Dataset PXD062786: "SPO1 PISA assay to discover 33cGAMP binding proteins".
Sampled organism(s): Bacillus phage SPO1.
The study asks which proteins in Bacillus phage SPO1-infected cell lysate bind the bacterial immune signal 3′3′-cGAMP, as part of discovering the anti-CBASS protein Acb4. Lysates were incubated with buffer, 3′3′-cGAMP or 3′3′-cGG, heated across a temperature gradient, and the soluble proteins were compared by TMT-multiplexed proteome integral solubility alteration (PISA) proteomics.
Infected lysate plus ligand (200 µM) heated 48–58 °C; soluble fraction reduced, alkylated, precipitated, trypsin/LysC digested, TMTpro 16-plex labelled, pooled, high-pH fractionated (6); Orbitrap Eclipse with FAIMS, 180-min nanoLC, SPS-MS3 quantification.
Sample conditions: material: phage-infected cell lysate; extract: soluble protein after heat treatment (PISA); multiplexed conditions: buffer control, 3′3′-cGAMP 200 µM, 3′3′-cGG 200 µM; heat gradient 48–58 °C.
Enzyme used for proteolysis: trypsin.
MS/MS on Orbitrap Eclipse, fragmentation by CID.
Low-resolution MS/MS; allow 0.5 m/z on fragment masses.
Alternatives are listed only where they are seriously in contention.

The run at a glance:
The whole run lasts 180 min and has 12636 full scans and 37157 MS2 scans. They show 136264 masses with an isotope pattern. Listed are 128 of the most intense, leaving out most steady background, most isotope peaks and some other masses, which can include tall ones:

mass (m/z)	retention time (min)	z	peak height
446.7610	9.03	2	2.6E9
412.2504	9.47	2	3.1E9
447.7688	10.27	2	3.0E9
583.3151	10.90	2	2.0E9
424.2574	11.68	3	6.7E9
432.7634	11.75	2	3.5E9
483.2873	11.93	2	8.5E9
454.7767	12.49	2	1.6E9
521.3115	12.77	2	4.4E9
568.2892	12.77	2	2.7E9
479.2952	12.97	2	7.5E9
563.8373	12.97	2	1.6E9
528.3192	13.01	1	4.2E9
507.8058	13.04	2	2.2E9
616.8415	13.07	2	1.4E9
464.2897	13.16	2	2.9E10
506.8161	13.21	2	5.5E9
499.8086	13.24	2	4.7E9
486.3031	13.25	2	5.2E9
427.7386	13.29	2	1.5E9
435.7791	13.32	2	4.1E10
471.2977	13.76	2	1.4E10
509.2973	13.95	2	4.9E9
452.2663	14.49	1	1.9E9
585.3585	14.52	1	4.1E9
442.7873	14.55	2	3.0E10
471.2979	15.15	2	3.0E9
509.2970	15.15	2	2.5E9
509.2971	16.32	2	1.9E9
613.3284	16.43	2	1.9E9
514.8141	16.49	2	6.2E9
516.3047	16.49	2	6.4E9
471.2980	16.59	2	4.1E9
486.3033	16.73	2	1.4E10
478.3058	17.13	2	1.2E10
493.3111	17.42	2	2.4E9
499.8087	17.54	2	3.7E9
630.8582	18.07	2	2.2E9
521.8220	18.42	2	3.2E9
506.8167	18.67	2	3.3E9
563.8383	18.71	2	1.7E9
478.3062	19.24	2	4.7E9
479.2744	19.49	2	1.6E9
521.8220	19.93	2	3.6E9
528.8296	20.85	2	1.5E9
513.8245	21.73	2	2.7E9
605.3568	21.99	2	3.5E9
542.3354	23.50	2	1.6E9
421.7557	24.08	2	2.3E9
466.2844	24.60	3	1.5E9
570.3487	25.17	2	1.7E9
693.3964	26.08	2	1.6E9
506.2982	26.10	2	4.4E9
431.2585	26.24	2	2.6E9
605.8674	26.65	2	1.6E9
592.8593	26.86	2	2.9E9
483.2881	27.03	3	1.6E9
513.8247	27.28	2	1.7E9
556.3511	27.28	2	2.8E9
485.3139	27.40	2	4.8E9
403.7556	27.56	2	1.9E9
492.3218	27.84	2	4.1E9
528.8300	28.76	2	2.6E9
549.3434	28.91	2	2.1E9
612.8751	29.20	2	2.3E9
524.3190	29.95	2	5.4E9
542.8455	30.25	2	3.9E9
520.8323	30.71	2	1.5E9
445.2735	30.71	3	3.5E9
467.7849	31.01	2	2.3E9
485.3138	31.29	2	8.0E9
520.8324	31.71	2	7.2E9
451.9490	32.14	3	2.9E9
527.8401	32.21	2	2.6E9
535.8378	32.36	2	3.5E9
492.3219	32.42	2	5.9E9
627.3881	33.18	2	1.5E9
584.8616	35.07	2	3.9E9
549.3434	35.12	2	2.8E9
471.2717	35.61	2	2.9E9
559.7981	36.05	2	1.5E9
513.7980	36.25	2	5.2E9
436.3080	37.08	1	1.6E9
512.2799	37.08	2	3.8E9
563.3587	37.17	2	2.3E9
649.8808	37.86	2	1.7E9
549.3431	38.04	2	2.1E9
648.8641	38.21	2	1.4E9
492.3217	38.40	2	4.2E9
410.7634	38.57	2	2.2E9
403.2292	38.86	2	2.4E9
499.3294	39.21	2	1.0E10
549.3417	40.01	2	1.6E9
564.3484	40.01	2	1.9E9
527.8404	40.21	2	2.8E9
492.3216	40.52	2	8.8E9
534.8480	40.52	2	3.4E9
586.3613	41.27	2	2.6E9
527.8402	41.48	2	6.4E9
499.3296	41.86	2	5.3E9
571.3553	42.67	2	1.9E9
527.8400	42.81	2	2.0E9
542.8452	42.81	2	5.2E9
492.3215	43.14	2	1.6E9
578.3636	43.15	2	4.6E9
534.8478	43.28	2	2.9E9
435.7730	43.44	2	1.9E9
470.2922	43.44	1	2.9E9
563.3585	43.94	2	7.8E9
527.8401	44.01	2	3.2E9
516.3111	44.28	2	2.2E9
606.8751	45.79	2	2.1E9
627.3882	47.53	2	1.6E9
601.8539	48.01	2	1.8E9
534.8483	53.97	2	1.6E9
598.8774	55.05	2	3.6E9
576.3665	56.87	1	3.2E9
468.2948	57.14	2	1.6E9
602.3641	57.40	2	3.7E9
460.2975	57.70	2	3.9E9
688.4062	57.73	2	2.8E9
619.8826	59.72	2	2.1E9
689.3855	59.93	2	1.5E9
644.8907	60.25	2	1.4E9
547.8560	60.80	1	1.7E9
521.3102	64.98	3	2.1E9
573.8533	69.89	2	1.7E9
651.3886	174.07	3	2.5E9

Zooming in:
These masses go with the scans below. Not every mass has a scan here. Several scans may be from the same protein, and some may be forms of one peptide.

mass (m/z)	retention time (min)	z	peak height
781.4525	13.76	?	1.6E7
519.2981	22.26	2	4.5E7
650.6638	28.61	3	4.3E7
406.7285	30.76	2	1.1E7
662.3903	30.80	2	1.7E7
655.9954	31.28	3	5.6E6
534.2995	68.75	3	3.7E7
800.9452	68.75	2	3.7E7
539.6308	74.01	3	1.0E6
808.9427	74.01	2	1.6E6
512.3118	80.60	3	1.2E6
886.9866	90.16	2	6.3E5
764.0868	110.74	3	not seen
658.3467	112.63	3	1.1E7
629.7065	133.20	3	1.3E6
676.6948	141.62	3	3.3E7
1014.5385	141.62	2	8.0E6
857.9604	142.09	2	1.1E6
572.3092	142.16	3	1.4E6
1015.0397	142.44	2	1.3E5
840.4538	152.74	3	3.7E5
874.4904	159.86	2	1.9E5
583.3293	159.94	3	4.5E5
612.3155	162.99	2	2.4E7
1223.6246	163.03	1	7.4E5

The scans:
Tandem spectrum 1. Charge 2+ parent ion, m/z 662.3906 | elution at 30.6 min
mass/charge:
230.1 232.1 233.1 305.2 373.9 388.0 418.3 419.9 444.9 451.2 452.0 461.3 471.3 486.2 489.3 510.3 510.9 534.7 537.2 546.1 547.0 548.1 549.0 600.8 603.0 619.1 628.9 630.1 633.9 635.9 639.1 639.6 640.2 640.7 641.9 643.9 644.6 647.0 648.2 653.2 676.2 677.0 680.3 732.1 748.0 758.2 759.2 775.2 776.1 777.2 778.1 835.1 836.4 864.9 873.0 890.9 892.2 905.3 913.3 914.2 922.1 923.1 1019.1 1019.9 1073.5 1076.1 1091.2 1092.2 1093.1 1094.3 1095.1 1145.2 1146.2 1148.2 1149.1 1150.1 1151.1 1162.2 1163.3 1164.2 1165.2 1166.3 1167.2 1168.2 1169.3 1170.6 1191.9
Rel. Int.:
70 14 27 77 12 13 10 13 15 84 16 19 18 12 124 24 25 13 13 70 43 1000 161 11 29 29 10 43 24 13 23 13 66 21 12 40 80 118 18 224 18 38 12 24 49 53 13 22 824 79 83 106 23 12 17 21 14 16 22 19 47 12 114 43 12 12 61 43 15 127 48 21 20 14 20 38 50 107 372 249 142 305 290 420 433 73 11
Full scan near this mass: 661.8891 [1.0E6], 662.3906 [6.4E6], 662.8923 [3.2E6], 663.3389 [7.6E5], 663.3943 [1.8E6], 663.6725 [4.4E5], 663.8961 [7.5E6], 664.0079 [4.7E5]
Peaks accounted for: 548.1: y2; 776.1: b5; 653.2: parent-H2O++; 549.0: y2 isotope; 489.3: b2; 647.0: b4; 835.1: y5; 451.2: y1; 778.1: y4; 777.2: b5 isotope; 546.1: b3; 758.2: b5-H2O; 922.1: y6; 677.0: y3; 619.1: a4; 648.2: b4 isotope; 452.0: y1 isotope; 759.2: b5-H2O isotope; 923.1: y6 isotope
Rank 1: [TMTpro]-PSGTEPK[TMTpro] - confident

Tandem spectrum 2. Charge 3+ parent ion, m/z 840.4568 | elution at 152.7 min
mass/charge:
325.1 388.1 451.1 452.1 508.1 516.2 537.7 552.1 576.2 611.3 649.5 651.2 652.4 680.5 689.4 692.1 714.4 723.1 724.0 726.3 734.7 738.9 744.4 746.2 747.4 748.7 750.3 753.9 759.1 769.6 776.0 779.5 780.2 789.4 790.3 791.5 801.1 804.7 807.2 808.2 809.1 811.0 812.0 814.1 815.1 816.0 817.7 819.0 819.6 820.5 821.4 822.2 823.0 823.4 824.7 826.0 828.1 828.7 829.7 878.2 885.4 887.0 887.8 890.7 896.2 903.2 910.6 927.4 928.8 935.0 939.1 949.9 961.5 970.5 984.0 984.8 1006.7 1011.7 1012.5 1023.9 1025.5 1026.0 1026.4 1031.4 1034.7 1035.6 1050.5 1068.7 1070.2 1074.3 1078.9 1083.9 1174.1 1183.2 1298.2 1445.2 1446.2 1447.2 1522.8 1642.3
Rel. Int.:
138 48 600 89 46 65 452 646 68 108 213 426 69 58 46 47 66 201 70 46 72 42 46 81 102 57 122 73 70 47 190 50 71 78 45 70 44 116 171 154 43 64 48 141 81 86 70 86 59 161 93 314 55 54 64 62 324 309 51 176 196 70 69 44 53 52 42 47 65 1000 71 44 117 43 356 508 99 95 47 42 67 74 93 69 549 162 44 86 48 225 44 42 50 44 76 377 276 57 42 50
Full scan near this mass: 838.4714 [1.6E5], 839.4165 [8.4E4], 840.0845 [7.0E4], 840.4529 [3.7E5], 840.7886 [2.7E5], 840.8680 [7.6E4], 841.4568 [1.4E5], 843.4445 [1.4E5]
Peaks accounted for: 935.0: b14++; 552.1: y2; 451.1: y1; 1034.7: b16++; 984.8: b15++; 537.7: y7++; 651.2: y3; 1445.2: b10; 1446.2: b10 isotope; 1074.3: y7; 649.5: b9++; 723.1: b10++; 885.4: b13++; 878.2: y5; 750.3: y4; 611.3: y8++; 452.1: y1 isotope; 939.1: b6
Rank 1: [TMTpro]-GVEYGETEEFPVQVVTK[TMTpro] - confident

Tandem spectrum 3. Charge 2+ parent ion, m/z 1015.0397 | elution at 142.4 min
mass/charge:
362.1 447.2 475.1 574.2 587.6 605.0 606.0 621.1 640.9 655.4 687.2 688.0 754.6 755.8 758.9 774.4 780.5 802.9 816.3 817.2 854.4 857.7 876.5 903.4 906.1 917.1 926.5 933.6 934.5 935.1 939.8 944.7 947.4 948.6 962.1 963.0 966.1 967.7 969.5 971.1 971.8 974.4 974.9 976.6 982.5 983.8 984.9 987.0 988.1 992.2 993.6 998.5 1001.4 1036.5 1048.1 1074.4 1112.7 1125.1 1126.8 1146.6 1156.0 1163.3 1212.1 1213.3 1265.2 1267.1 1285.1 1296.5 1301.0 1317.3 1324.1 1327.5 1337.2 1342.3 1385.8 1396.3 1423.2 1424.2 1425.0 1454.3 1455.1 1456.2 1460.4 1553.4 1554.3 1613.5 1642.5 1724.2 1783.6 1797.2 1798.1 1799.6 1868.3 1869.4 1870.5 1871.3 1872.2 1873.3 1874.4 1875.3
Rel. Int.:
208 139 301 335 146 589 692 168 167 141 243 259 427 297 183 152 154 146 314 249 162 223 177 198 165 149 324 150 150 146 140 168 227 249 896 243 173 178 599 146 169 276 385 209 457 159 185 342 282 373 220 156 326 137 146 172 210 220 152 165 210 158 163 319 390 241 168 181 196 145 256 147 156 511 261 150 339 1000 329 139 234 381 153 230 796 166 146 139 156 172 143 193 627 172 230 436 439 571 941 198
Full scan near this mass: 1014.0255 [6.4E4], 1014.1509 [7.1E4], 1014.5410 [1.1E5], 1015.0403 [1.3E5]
Peaks accounted for: 962.1: y10; 605.0: y5; 574.2: b3; 816.3: b5; 475.1: b2; 963.0: y10 isotope; 687.2: b4; 1553.4: y15; 1125.1: y11; 362.1: b1; 903.4: b6; 1212.1: y12; 1454.3: y14; 447.2: a2
Rank 1: [TMTpro]-GIVIESYGSGGVPFEGR via the M+1 peak - confident

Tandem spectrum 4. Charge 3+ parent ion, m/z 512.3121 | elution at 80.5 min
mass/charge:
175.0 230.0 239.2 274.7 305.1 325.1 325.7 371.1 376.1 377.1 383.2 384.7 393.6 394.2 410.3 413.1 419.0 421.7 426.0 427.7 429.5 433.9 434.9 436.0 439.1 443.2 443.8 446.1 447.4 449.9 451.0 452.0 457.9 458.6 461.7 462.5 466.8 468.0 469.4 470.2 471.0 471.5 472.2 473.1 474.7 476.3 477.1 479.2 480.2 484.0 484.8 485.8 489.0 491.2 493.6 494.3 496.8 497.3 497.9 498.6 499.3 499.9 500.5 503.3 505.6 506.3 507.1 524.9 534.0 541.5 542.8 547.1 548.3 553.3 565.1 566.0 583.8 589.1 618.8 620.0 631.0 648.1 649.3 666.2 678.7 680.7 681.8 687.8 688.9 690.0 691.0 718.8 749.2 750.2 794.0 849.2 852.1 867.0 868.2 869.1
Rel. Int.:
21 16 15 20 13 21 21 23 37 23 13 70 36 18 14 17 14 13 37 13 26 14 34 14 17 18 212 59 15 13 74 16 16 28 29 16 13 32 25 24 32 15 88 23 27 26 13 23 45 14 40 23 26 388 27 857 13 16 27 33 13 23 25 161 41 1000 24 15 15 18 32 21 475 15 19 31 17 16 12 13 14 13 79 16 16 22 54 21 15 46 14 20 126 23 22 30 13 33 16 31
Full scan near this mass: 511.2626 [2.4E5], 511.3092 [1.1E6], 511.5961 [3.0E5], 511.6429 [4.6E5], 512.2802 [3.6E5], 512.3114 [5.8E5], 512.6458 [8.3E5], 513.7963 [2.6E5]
Peaks accounted for: 506.3: parent-H2O+++; 494.3: b6++; 548.3: y2; 443.8: b5++; 749.2: b4; 649.3: y3; 393.6: y4++; 750.2: b4 isotope
Rank 1: [TMTpro]-TFPVHTPK[TMTpro] - confident

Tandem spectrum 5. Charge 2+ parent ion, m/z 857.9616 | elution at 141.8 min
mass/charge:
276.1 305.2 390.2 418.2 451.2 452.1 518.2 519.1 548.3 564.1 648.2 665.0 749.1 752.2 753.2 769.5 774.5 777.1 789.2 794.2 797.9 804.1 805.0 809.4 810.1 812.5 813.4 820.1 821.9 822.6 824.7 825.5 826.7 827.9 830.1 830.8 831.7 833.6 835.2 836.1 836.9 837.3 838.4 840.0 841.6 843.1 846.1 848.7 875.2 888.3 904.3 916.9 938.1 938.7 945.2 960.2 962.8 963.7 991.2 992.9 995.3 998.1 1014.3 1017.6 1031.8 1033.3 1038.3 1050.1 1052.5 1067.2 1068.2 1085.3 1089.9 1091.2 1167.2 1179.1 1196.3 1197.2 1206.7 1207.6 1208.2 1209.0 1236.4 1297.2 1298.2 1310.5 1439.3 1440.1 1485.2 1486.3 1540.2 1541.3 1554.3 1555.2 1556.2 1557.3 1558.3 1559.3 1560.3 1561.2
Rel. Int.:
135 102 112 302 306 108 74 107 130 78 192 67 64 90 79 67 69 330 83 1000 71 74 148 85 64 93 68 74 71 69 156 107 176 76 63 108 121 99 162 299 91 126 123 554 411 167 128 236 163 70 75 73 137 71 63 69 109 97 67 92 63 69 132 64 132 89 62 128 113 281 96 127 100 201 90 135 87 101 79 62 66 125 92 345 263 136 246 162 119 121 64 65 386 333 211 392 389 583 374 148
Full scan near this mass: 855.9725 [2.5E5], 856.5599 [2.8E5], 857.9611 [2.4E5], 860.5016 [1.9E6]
Peaks accounted for: 1297.2: y11; 777.1: b4; 418.2: b1; 836.1: a5; 1067.2: y9; 1298.2: y11 isotope; 848.7: parent-H2O++; 648.2: b3; 938.1: y8; 1310.5: b9; 276.1: y2; 846.1: b5-H2O; 1050.1: b7 or y9-NH3; 519.1: b2; 1197.2: b8; 1068.2: y9 isotope; 752.2: y6; 1196.3: y10; 518.2: y4; 665.0: y5; 749.1: a4; 945.2: b6-H2O
Rank 1: [TMTpro]-LTEESVSFLETR - confident

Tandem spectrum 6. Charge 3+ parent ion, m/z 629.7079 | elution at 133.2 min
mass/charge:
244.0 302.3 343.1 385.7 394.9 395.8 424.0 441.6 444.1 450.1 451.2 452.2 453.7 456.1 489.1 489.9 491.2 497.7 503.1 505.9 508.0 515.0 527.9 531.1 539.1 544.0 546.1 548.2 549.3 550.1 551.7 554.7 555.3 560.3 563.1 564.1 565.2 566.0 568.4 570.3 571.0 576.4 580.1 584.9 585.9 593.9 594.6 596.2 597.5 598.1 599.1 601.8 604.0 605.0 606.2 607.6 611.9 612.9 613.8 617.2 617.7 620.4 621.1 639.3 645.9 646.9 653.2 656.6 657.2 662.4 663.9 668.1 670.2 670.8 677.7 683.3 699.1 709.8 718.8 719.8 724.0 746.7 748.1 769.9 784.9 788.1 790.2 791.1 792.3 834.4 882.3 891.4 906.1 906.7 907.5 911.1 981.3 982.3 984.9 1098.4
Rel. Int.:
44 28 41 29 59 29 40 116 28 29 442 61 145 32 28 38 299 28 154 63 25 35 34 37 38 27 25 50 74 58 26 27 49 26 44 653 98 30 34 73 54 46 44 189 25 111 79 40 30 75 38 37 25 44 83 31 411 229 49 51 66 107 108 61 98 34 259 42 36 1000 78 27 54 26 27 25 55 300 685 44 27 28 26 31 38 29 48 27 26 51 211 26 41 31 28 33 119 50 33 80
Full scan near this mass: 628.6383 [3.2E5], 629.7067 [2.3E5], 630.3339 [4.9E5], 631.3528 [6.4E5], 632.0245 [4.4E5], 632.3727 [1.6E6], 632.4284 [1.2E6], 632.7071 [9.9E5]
Peaks accounted for: 662.4: b9++; 718.8: b10++; 564.1: y2; 451.2: y1; 709.8: b10-H2O++; 491.2: b6++; 653.2: b9-H2O++; 882.3: b5; 584.9: y7++; 503.1: y6++; 453.7: y5++; 981.3: b6; 441.6: b5++; 565.2: y2 isotope; 606.2: b3; 452.2: y1 isotope; 982.3: b6 isotope
Rank 1: [TMTpro]-SDVIYVN[Deamidated]QVLK[TMTpro] - possible / [TMTpro]-SDVIYVNQ[Deamidated]VLK[TMTpro] - unlikely

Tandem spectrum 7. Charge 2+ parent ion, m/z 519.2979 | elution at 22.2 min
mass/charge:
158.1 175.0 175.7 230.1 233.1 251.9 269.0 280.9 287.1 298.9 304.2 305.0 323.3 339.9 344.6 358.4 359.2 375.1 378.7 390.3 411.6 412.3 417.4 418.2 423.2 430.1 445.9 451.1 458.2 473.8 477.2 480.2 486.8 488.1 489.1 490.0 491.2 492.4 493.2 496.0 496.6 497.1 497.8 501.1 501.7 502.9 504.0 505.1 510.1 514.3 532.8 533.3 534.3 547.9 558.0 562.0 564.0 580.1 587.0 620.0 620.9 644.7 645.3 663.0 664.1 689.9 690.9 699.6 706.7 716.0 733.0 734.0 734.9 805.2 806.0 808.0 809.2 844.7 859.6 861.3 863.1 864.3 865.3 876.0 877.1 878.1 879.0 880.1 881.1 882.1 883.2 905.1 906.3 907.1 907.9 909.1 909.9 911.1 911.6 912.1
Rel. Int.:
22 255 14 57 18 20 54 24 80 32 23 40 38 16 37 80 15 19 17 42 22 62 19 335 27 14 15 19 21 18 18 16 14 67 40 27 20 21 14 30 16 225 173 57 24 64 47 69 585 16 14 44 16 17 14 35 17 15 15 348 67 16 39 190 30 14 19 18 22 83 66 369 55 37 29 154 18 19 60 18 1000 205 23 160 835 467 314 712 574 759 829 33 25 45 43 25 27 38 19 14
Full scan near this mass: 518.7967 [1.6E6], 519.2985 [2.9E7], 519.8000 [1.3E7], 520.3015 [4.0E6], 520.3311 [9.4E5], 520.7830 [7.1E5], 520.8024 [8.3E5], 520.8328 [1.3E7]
Peaks accounted for: 863.1: b6; 510.1: parent-H2O++; 734.0: b5; 620.0: y6; 418.2: b1; 175.0: y1; 864.3: b6 isotope; 663.0: b4; 716.0: b5-H2O; 505.1: b2; 620.9: y6 isotope; 734.9: b5 isotope; 562.0: b3; 664.1: b4 isotope
Rank 1: [TMTpro]-LSGTAER - probable

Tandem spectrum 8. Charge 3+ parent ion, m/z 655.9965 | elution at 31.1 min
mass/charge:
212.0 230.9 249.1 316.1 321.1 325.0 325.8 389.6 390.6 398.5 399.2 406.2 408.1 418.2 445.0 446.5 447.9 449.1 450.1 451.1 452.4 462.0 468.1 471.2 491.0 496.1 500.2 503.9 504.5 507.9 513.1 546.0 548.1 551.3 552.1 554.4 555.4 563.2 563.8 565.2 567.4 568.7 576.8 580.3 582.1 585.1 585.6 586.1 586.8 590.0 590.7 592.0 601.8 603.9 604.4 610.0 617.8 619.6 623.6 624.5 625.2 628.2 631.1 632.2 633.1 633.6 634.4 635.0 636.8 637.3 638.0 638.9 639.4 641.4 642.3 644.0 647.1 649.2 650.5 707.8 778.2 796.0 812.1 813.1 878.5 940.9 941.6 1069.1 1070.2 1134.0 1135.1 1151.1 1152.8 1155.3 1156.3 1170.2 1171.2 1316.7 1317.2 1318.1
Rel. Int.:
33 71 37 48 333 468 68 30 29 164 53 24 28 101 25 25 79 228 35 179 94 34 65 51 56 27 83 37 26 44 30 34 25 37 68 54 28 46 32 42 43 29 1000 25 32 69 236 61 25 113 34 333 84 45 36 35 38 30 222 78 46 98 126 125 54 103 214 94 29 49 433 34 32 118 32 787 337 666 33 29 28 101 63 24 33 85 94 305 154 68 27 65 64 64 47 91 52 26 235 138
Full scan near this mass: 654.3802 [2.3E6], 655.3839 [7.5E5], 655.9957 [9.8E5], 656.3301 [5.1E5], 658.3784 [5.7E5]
Peaks accounted for: 649.2: y3; 325.0: y3++; 1069.1: b6; 585.6: b7++; 1317.2: b8; 449.1: y5++; 634.4: y8++; 451.1: y1; 398.5: y4++; 1070.2: b6 isotope; 1318.1: b8 isotope; 631.1: y3-H2O; 796.0: y4; 1170.2: b7; 552.1: y2; 812.1: b4; 1171.2: b7 isotope; 513.1: y6++; 778.2: y4-H2O; 813.1: b4 isotope
Rank 1: [TMTpro]-M[Dioxidation]ETNEQTM[Oxidation]PTK[TMTpro] - probable

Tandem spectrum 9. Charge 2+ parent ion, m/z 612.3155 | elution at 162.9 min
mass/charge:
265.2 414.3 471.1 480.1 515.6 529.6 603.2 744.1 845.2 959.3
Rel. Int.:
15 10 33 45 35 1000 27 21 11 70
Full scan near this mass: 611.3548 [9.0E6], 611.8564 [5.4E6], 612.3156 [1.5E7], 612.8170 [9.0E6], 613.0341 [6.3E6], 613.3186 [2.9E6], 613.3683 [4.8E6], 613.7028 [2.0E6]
Peaks accounted for: 959.3: b5; 480.1: y4; 603.2: parent-H2O++; 744.1: b3; 265.2: y2; 845.2: b4
Rank 1: [TMTpro]-EYFTNVF - probable

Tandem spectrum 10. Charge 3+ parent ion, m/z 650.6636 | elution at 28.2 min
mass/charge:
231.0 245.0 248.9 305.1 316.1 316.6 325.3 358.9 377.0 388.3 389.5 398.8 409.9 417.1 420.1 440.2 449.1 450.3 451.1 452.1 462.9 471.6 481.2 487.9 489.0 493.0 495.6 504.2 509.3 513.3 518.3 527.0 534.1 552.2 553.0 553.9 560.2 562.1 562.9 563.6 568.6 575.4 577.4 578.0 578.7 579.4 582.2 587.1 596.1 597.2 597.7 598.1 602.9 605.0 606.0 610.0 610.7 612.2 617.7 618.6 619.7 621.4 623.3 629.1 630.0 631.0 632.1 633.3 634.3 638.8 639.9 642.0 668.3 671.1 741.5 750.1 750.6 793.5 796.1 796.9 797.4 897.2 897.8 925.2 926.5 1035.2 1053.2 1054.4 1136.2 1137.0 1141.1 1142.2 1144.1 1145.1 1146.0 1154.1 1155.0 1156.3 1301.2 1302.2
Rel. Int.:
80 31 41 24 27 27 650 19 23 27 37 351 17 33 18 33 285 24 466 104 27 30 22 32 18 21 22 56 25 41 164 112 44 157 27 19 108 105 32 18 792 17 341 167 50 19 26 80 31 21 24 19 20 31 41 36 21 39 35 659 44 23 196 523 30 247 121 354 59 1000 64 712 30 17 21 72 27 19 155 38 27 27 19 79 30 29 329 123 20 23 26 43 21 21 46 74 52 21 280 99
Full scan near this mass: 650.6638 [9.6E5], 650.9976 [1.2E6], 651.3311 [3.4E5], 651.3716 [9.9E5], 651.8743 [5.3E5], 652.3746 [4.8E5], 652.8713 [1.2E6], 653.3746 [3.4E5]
Compared with scan 8, the neutral mass is about 16.00 Da lighter. Shared peaks include scan 8's y1, y2, y3++, y5++ and y6++. Moved by the same mass: scan 8's b6 to 1053.2, b8 to 1301.2.
Peaks accounted for: 568.6: b7-H2O++ or y7-H2O++; 642.0: b8-H2O++; 325.3: y3++; 451.1: y1; 398.8: y4++ or b4++; 577.4: y7++ or b7++; 1053.2: b6; 449.1: y5++; 1301.2: b8; 631.0: y3-H2O; 518.3: b6-H2O++; 552.2: y2; 796.1: b4 or y4; 1054.4: b6 isotope; 632.1: y3-H2O isotope; 527.0: b6++; 1302.2: b8 isotope; 925.2: b5; 513.3: y6++; 553.0: y2 isotope; 897.2: y5
Rank 1: [TMTpro]-M[Oxidation]ETNEQTM[Oxidation]PTK[TMTpro] - confident

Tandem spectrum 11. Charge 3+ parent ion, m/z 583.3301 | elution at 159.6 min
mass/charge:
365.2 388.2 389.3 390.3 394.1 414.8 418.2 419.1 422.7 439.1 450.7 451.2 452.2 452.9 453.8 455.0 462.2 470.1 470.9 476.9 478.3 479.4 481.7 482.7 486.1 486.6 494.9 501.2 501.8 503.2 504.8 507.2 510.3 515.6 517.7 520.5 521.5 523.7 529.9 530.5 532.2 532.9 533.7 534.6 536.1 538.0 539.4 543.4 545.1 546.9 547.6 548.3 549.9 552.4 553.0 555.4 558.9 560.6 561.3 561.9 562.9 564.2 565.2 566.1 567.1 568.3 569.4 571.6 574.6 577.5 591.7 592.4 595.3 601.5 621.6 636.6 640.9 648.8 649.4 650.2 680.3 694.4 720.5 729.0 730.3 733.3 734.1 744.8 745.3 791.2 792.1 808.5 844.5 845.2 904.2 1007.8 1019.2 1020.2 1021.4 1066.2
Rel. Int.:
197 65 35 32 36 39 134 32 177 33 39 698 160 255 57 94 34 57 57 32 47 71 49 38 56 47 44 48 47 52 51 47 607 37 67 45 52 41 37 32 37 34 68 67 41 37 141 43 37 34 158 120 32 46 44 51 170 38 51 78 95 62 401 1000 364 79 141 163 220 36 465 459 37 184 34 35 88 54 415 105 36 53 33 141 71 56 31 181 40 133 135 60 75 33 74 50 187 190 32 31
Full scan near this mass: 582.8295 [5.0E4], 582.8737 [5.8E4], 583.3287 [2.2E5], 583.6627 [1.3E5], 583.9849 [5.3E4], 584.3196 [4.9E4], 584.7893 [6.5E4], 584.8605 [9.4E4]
Peaks accounted for: 566.1: y2; 451.2: y1; 510.3: b6++; 591.7: b7++; 592.4: y7++; 649.4: b8++; 565.2: b2; 567.1: y2 isotope; 452.9: b5++; 365.2: y3++; 1019.2: b6; 422.7: y4++; 452.2: y1 isotope; 729.0: y3; 418.2: b1; 791.2: b4; 419.1: b1 isotope
Rank 1: [TMTpro]-IFPEIDYDK[TMTpro] - confident

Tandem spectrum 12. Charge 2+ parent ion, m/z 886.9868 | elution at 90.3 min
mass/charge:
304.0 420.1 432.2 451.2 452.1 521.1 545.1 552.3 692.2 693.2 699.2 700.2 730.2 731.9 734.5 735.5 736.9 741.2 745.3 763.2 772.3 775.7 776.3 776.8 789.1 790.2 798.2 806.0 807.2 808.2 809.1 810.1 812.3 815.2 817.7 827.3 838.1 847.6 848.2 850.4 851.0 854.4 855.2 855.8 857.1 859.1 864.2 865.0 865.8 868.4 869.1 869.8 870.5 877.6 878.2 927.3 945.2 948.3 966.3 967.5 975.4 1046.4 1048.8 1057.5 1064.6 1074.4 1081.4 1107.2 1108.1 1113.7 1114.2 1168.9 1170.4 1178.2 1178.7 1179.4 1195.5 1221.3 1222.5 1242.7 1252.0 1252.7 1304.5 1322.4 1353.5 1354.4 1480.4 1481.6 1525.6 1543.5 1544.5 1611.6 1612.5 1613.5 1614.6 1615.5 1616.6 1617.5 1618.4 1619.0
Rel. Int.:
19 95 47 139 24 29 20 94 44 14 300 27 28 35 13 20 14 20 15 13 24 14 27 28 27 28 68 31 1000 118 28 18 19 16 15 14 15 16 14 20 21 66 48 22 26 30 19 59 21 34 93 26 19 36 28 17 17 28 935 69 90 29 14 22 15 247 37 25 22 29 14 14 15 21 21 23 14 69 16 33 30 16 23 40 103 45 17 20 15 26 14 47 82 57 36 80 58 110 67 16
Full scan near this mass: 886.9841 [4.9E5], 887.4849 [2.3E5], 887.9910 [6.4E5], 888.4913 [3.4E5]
Peaks accounted for: 807.2: b5; 966.3: y6; 699.2: y3; 1074.4: b8; 451.2: y1; 808.2: b5 isotope; 1353.5: y10; 420.1: b1; 552.3: y2; 869.1: y5; 975.4: b7; 967.5: y6 isotope; 1221.3: b9; 798.2: y4; 1354.4: y10 isotope; 692.2: b4; 1322.4: b10; 1081.4: y7; 521.1: b2; 790.2: b5-NH3; 948.3: y6-H2O; 789.1: b5-H2O; 700.2: y3 isotope; 452.1: y1 isotope; 1304.5: b10-H2O; 1057.5: b8-NH3; 1222.5: b9 isotope; 693.2: b4 isotope
Rank 1: [TMTpro]-DTGNDPAVFTK[TMTpro] - confident

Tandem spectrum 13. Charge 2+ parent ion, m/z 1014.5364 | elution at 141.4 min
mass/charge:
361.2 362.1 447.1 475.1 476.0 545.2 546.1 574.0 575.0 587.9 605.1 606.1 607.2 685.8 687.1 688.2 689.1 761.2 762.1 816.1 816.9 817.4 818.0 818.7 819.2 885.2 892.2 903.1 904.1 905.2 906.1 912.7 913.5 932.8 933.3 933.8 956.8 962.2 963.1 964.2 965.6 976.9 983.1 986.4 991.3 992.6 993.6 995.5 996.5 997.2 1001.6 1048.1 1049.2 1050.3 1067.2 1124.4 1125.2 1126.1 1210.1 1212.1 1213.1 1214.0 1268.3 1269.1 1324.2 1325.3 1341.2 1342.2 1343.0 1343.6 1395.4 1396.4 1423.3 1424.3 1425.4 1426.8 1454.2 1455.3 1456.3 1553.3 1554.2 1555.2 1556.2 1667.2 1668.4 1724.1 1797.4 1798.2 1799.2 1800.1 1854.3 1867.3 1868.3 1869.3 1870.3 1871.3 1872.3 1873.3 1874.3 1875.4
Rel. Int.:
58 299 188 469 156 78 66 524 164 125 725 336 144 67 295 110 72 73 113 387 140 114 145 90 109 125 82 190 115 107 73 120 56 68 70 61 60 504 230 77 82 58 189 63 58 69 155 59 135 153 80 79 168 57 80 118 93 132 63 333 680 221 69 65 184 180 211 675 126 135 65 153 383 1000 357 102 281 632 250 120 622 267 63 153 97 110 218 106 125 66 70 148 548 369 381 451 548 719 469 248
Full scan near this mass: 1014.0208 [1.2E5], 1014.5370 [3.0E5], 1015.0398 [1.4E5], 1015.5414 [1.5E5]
Peaks accounted for: 605.1: y5; 574.0: b3; 962.2: y10; 475.1: b2; 816.1: b5; 1423.3: b12; 606.1: y5 isotope; 1212.1: y12; 362.1: b1; 687.1: b4; 1454.2: y14; 963.1: y10 isotope; 1341.2: y13; 903.1: b6; 447.1: a2; 575.0: b3 isotope; 476.0: b2 isotope; 818.0: y8; 816.9: b5 isotope; 885.2: b6-H2O; 587.9: y5-NH3; 1553.3: y15; 904.1: b6 isotope; 688.2: b4 isotope; 761.2: y7; 1395.4: a12
Rank 1: [TMTpro]-GIVIESYGSGGVPFEGR - confident

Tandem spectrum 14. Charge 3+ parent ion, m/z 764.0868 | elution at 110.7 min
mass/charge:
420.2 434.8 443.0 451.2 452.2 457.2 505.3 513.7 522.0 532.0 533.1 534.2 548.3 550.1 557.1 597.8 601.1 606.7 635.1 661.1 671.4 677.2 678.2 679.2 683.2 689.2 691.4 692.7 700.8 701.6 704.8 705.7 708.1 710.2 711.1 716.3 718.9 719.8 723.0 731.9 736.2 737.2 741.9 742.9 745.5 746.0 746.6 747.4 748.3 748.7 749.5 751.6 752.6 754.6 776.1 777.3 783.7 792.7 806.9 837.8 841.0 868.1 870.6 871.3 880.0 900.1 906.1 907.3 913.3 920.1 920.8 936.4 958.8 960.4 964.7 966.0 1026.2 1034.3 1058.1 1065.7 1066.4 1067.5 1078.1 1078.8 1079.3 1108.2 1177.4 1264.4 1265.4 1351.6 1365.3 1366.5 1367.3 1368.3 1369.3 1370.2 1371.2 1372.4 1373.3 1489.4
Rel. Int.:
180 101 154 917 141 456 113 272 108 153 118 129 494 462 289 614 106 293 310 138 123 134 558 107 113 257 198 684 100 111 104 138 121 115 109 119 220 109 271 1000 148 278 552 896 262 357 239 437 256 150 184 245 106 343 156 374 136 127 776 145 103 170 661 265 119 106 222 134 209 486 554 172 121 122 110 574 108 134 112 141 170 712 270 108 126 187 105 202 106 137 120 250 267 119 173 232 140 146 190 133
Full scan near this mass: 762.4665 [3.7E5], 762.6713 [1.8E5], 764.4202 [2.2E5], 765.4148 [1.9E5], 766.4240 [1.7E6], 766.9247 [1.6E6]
Peaks accounted for: 451.2: y1; 806.9: b12++; 692.7: b10++; 870.6: b13++ or y13-H2O++; 597.8: b8-H2O++; 678.2: y3; 920.8: b14++; 550.1: y2; 457.2: b5++; 777.3: y4; 635.1: b9++; 606.7: b8++; 557.1: b7++; 513.7: b6++; 689.2: y10++; 913.3: b5; 1264.4: y9; 420.2: b1; 776.1: b4; 452.2: y1 isotope; 679.2: y3 isotope; 1265.4: y9 isotope; 1177.4: y8
Rank 1: [TMTpro]-DINEHLSVGDEVQVK[TMTpro] - confident

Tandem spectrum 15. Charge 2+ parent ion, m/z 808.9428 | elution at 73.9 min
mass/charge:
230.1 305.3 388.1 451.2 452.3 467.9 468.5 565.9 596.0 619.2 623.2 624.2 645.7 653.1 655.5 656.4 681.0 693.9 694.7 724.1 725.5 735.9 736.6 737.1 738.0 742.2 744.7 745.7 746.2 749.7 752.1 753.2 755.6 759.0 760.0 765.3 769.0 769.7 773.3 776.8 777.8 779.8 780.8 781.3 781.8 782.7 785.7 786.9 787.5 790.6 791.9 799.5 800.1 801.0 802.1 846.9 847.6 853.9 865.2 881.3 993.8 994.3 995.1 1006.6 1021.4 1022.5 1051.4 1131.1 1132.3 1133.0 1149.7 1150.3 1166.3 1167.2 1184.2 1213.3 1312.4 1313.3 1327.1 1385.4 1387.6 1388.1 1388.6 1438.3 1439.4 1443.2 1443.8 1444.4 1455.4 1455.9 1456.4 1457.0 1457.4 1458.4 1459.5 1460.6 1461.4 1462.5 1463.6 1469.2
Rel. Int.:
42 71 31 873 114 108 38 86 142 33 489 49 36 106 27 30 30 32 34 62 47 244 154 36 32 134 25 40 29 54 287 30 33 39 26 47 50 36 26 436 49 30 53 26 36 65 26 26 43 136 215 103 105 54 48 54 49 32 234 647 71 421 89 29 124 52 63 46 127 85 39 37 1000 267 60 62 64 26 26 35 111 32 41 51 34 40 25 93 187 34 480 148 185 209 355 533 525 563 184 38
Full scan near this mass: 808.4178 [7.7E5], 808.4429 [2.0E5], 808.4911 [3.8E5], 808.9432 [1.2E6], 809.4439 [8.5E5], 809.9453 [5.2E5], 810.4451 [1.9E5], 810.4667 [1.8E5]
Peaks accounted for: 1166.3: b8; 451.2: y1; 881.3: b5; 623.2: y3; 994.3: b6; 752.1: b4; 1167.2: b8 isotope; 865.2: y5; 736.6: y4; 596.0: b2; 1021.4: y7; 452.3: y1 isotope; 467.9: b1; 653.1: b3; 565.9: y2; 1051.4: b7; 1022.5: y7 isotope; 624.2: y3 isotope; 753.2: b4 isotope
Rank 1: [TMTpro]-M[Dioxidation]QGVEIGDK[TMTpro] - probable

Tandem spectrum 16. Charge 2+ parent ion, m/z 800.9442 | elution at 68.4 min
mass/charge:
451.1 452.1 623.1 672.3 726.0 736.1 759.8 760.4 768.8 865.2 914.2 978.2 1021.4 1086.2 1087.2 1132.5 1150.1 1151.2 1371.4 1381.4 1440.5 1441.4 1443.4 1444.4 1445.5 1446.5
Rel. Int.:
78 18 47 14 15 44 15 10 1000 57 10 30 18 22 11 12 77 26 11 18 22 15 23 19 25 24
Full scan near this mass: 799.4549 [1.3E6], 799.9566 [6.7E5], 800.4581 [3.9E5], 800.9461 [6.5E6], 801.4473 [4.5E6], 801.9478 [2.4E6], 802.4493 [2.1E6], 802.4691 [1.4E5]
Compared with scan 15, the neutral mass is about 16.00 Da lighter. Recurring here: scan 15's y1 and y3. Shifted by that mass: scan 15's b6 to 978.2.
Peaks accounted for: 451.1: y1; 623.1: y3; 978.2: b6
Rank 1: [TMTpro]-M[Oxidation]QGVEIGDK[TMTpro] - confident

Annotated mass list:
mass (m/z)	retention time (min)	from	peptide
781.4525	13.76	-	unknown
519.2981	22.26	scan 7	[TMTpro]-LSGTAER
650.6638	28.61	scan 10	[TMTpro]-M[Oxidation]ETNEQTM[Oxidation]PTK[TMTpro]
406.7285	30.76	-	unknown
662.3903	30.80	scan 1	[TMTpro]-PSGTEPK[TMTpro]
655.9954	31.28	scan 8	[TMTpro]-M[Dioxidation]ETNEQTM[Oxidation]PTK[TMTpro]
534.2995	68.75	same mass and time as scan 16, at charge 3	[TMTpro]-M[Oxidation]QGVEIGDK[TMTpro]
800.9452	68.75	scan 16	[TMTpro]-M[Oxidation]QGVEIGDK[TMTpro]
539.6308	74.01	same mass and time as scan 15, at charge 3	[TMTpro]-M[Dioxidation]QGVEIGDK[TMTpro]
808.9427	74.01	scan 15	[TMTpro]-M[Dioxidation]QGVEIGDK[TMTpro]
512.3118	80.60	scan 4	[TMTpro]-TFPVHTPK[TMTpro]
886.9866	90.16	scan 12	[TMTpro]-DTGNDPAVFTK[TMTpro]
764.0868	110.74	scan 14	[TMTpro]-DINEHLSVGDEVQVK[TMTpro]
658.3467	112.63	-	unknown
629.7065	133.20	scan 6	[TMTpro]-SDVIYVN[Deamidated]QVLK[TMTpro] (uncertain)
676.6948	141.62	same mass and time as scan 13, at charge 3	[TMTpro]-GIVIESYGSGGVPFEGR
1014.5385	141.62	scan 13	[TMTpro]-GIVIESYGSGGVPFEGR
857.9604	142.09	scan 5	[TMTpro]-LTEESVSFLETR
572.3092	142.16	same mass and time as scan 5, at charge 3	[TMTpro]-LTEESVSFLETR
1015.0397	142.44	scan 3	[TMTpro]-GIVIESYGSGGVPFEGR via the M+1 peak
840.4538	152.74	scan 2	[TMTpro]-GVEYGETEEFPVQVVTK[TMTpro]
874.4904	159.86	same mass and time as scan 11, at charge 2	[TMTpro]-IFPEIDYDK[TMTpro]
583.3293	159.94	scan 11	[TMTpro]-IFPEIDYDK[TMTpro]
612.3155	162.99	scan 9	[TMTpro]-EYFTNVF
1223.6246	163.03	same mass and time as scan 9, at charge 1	[TMTpro]-EYFTNVF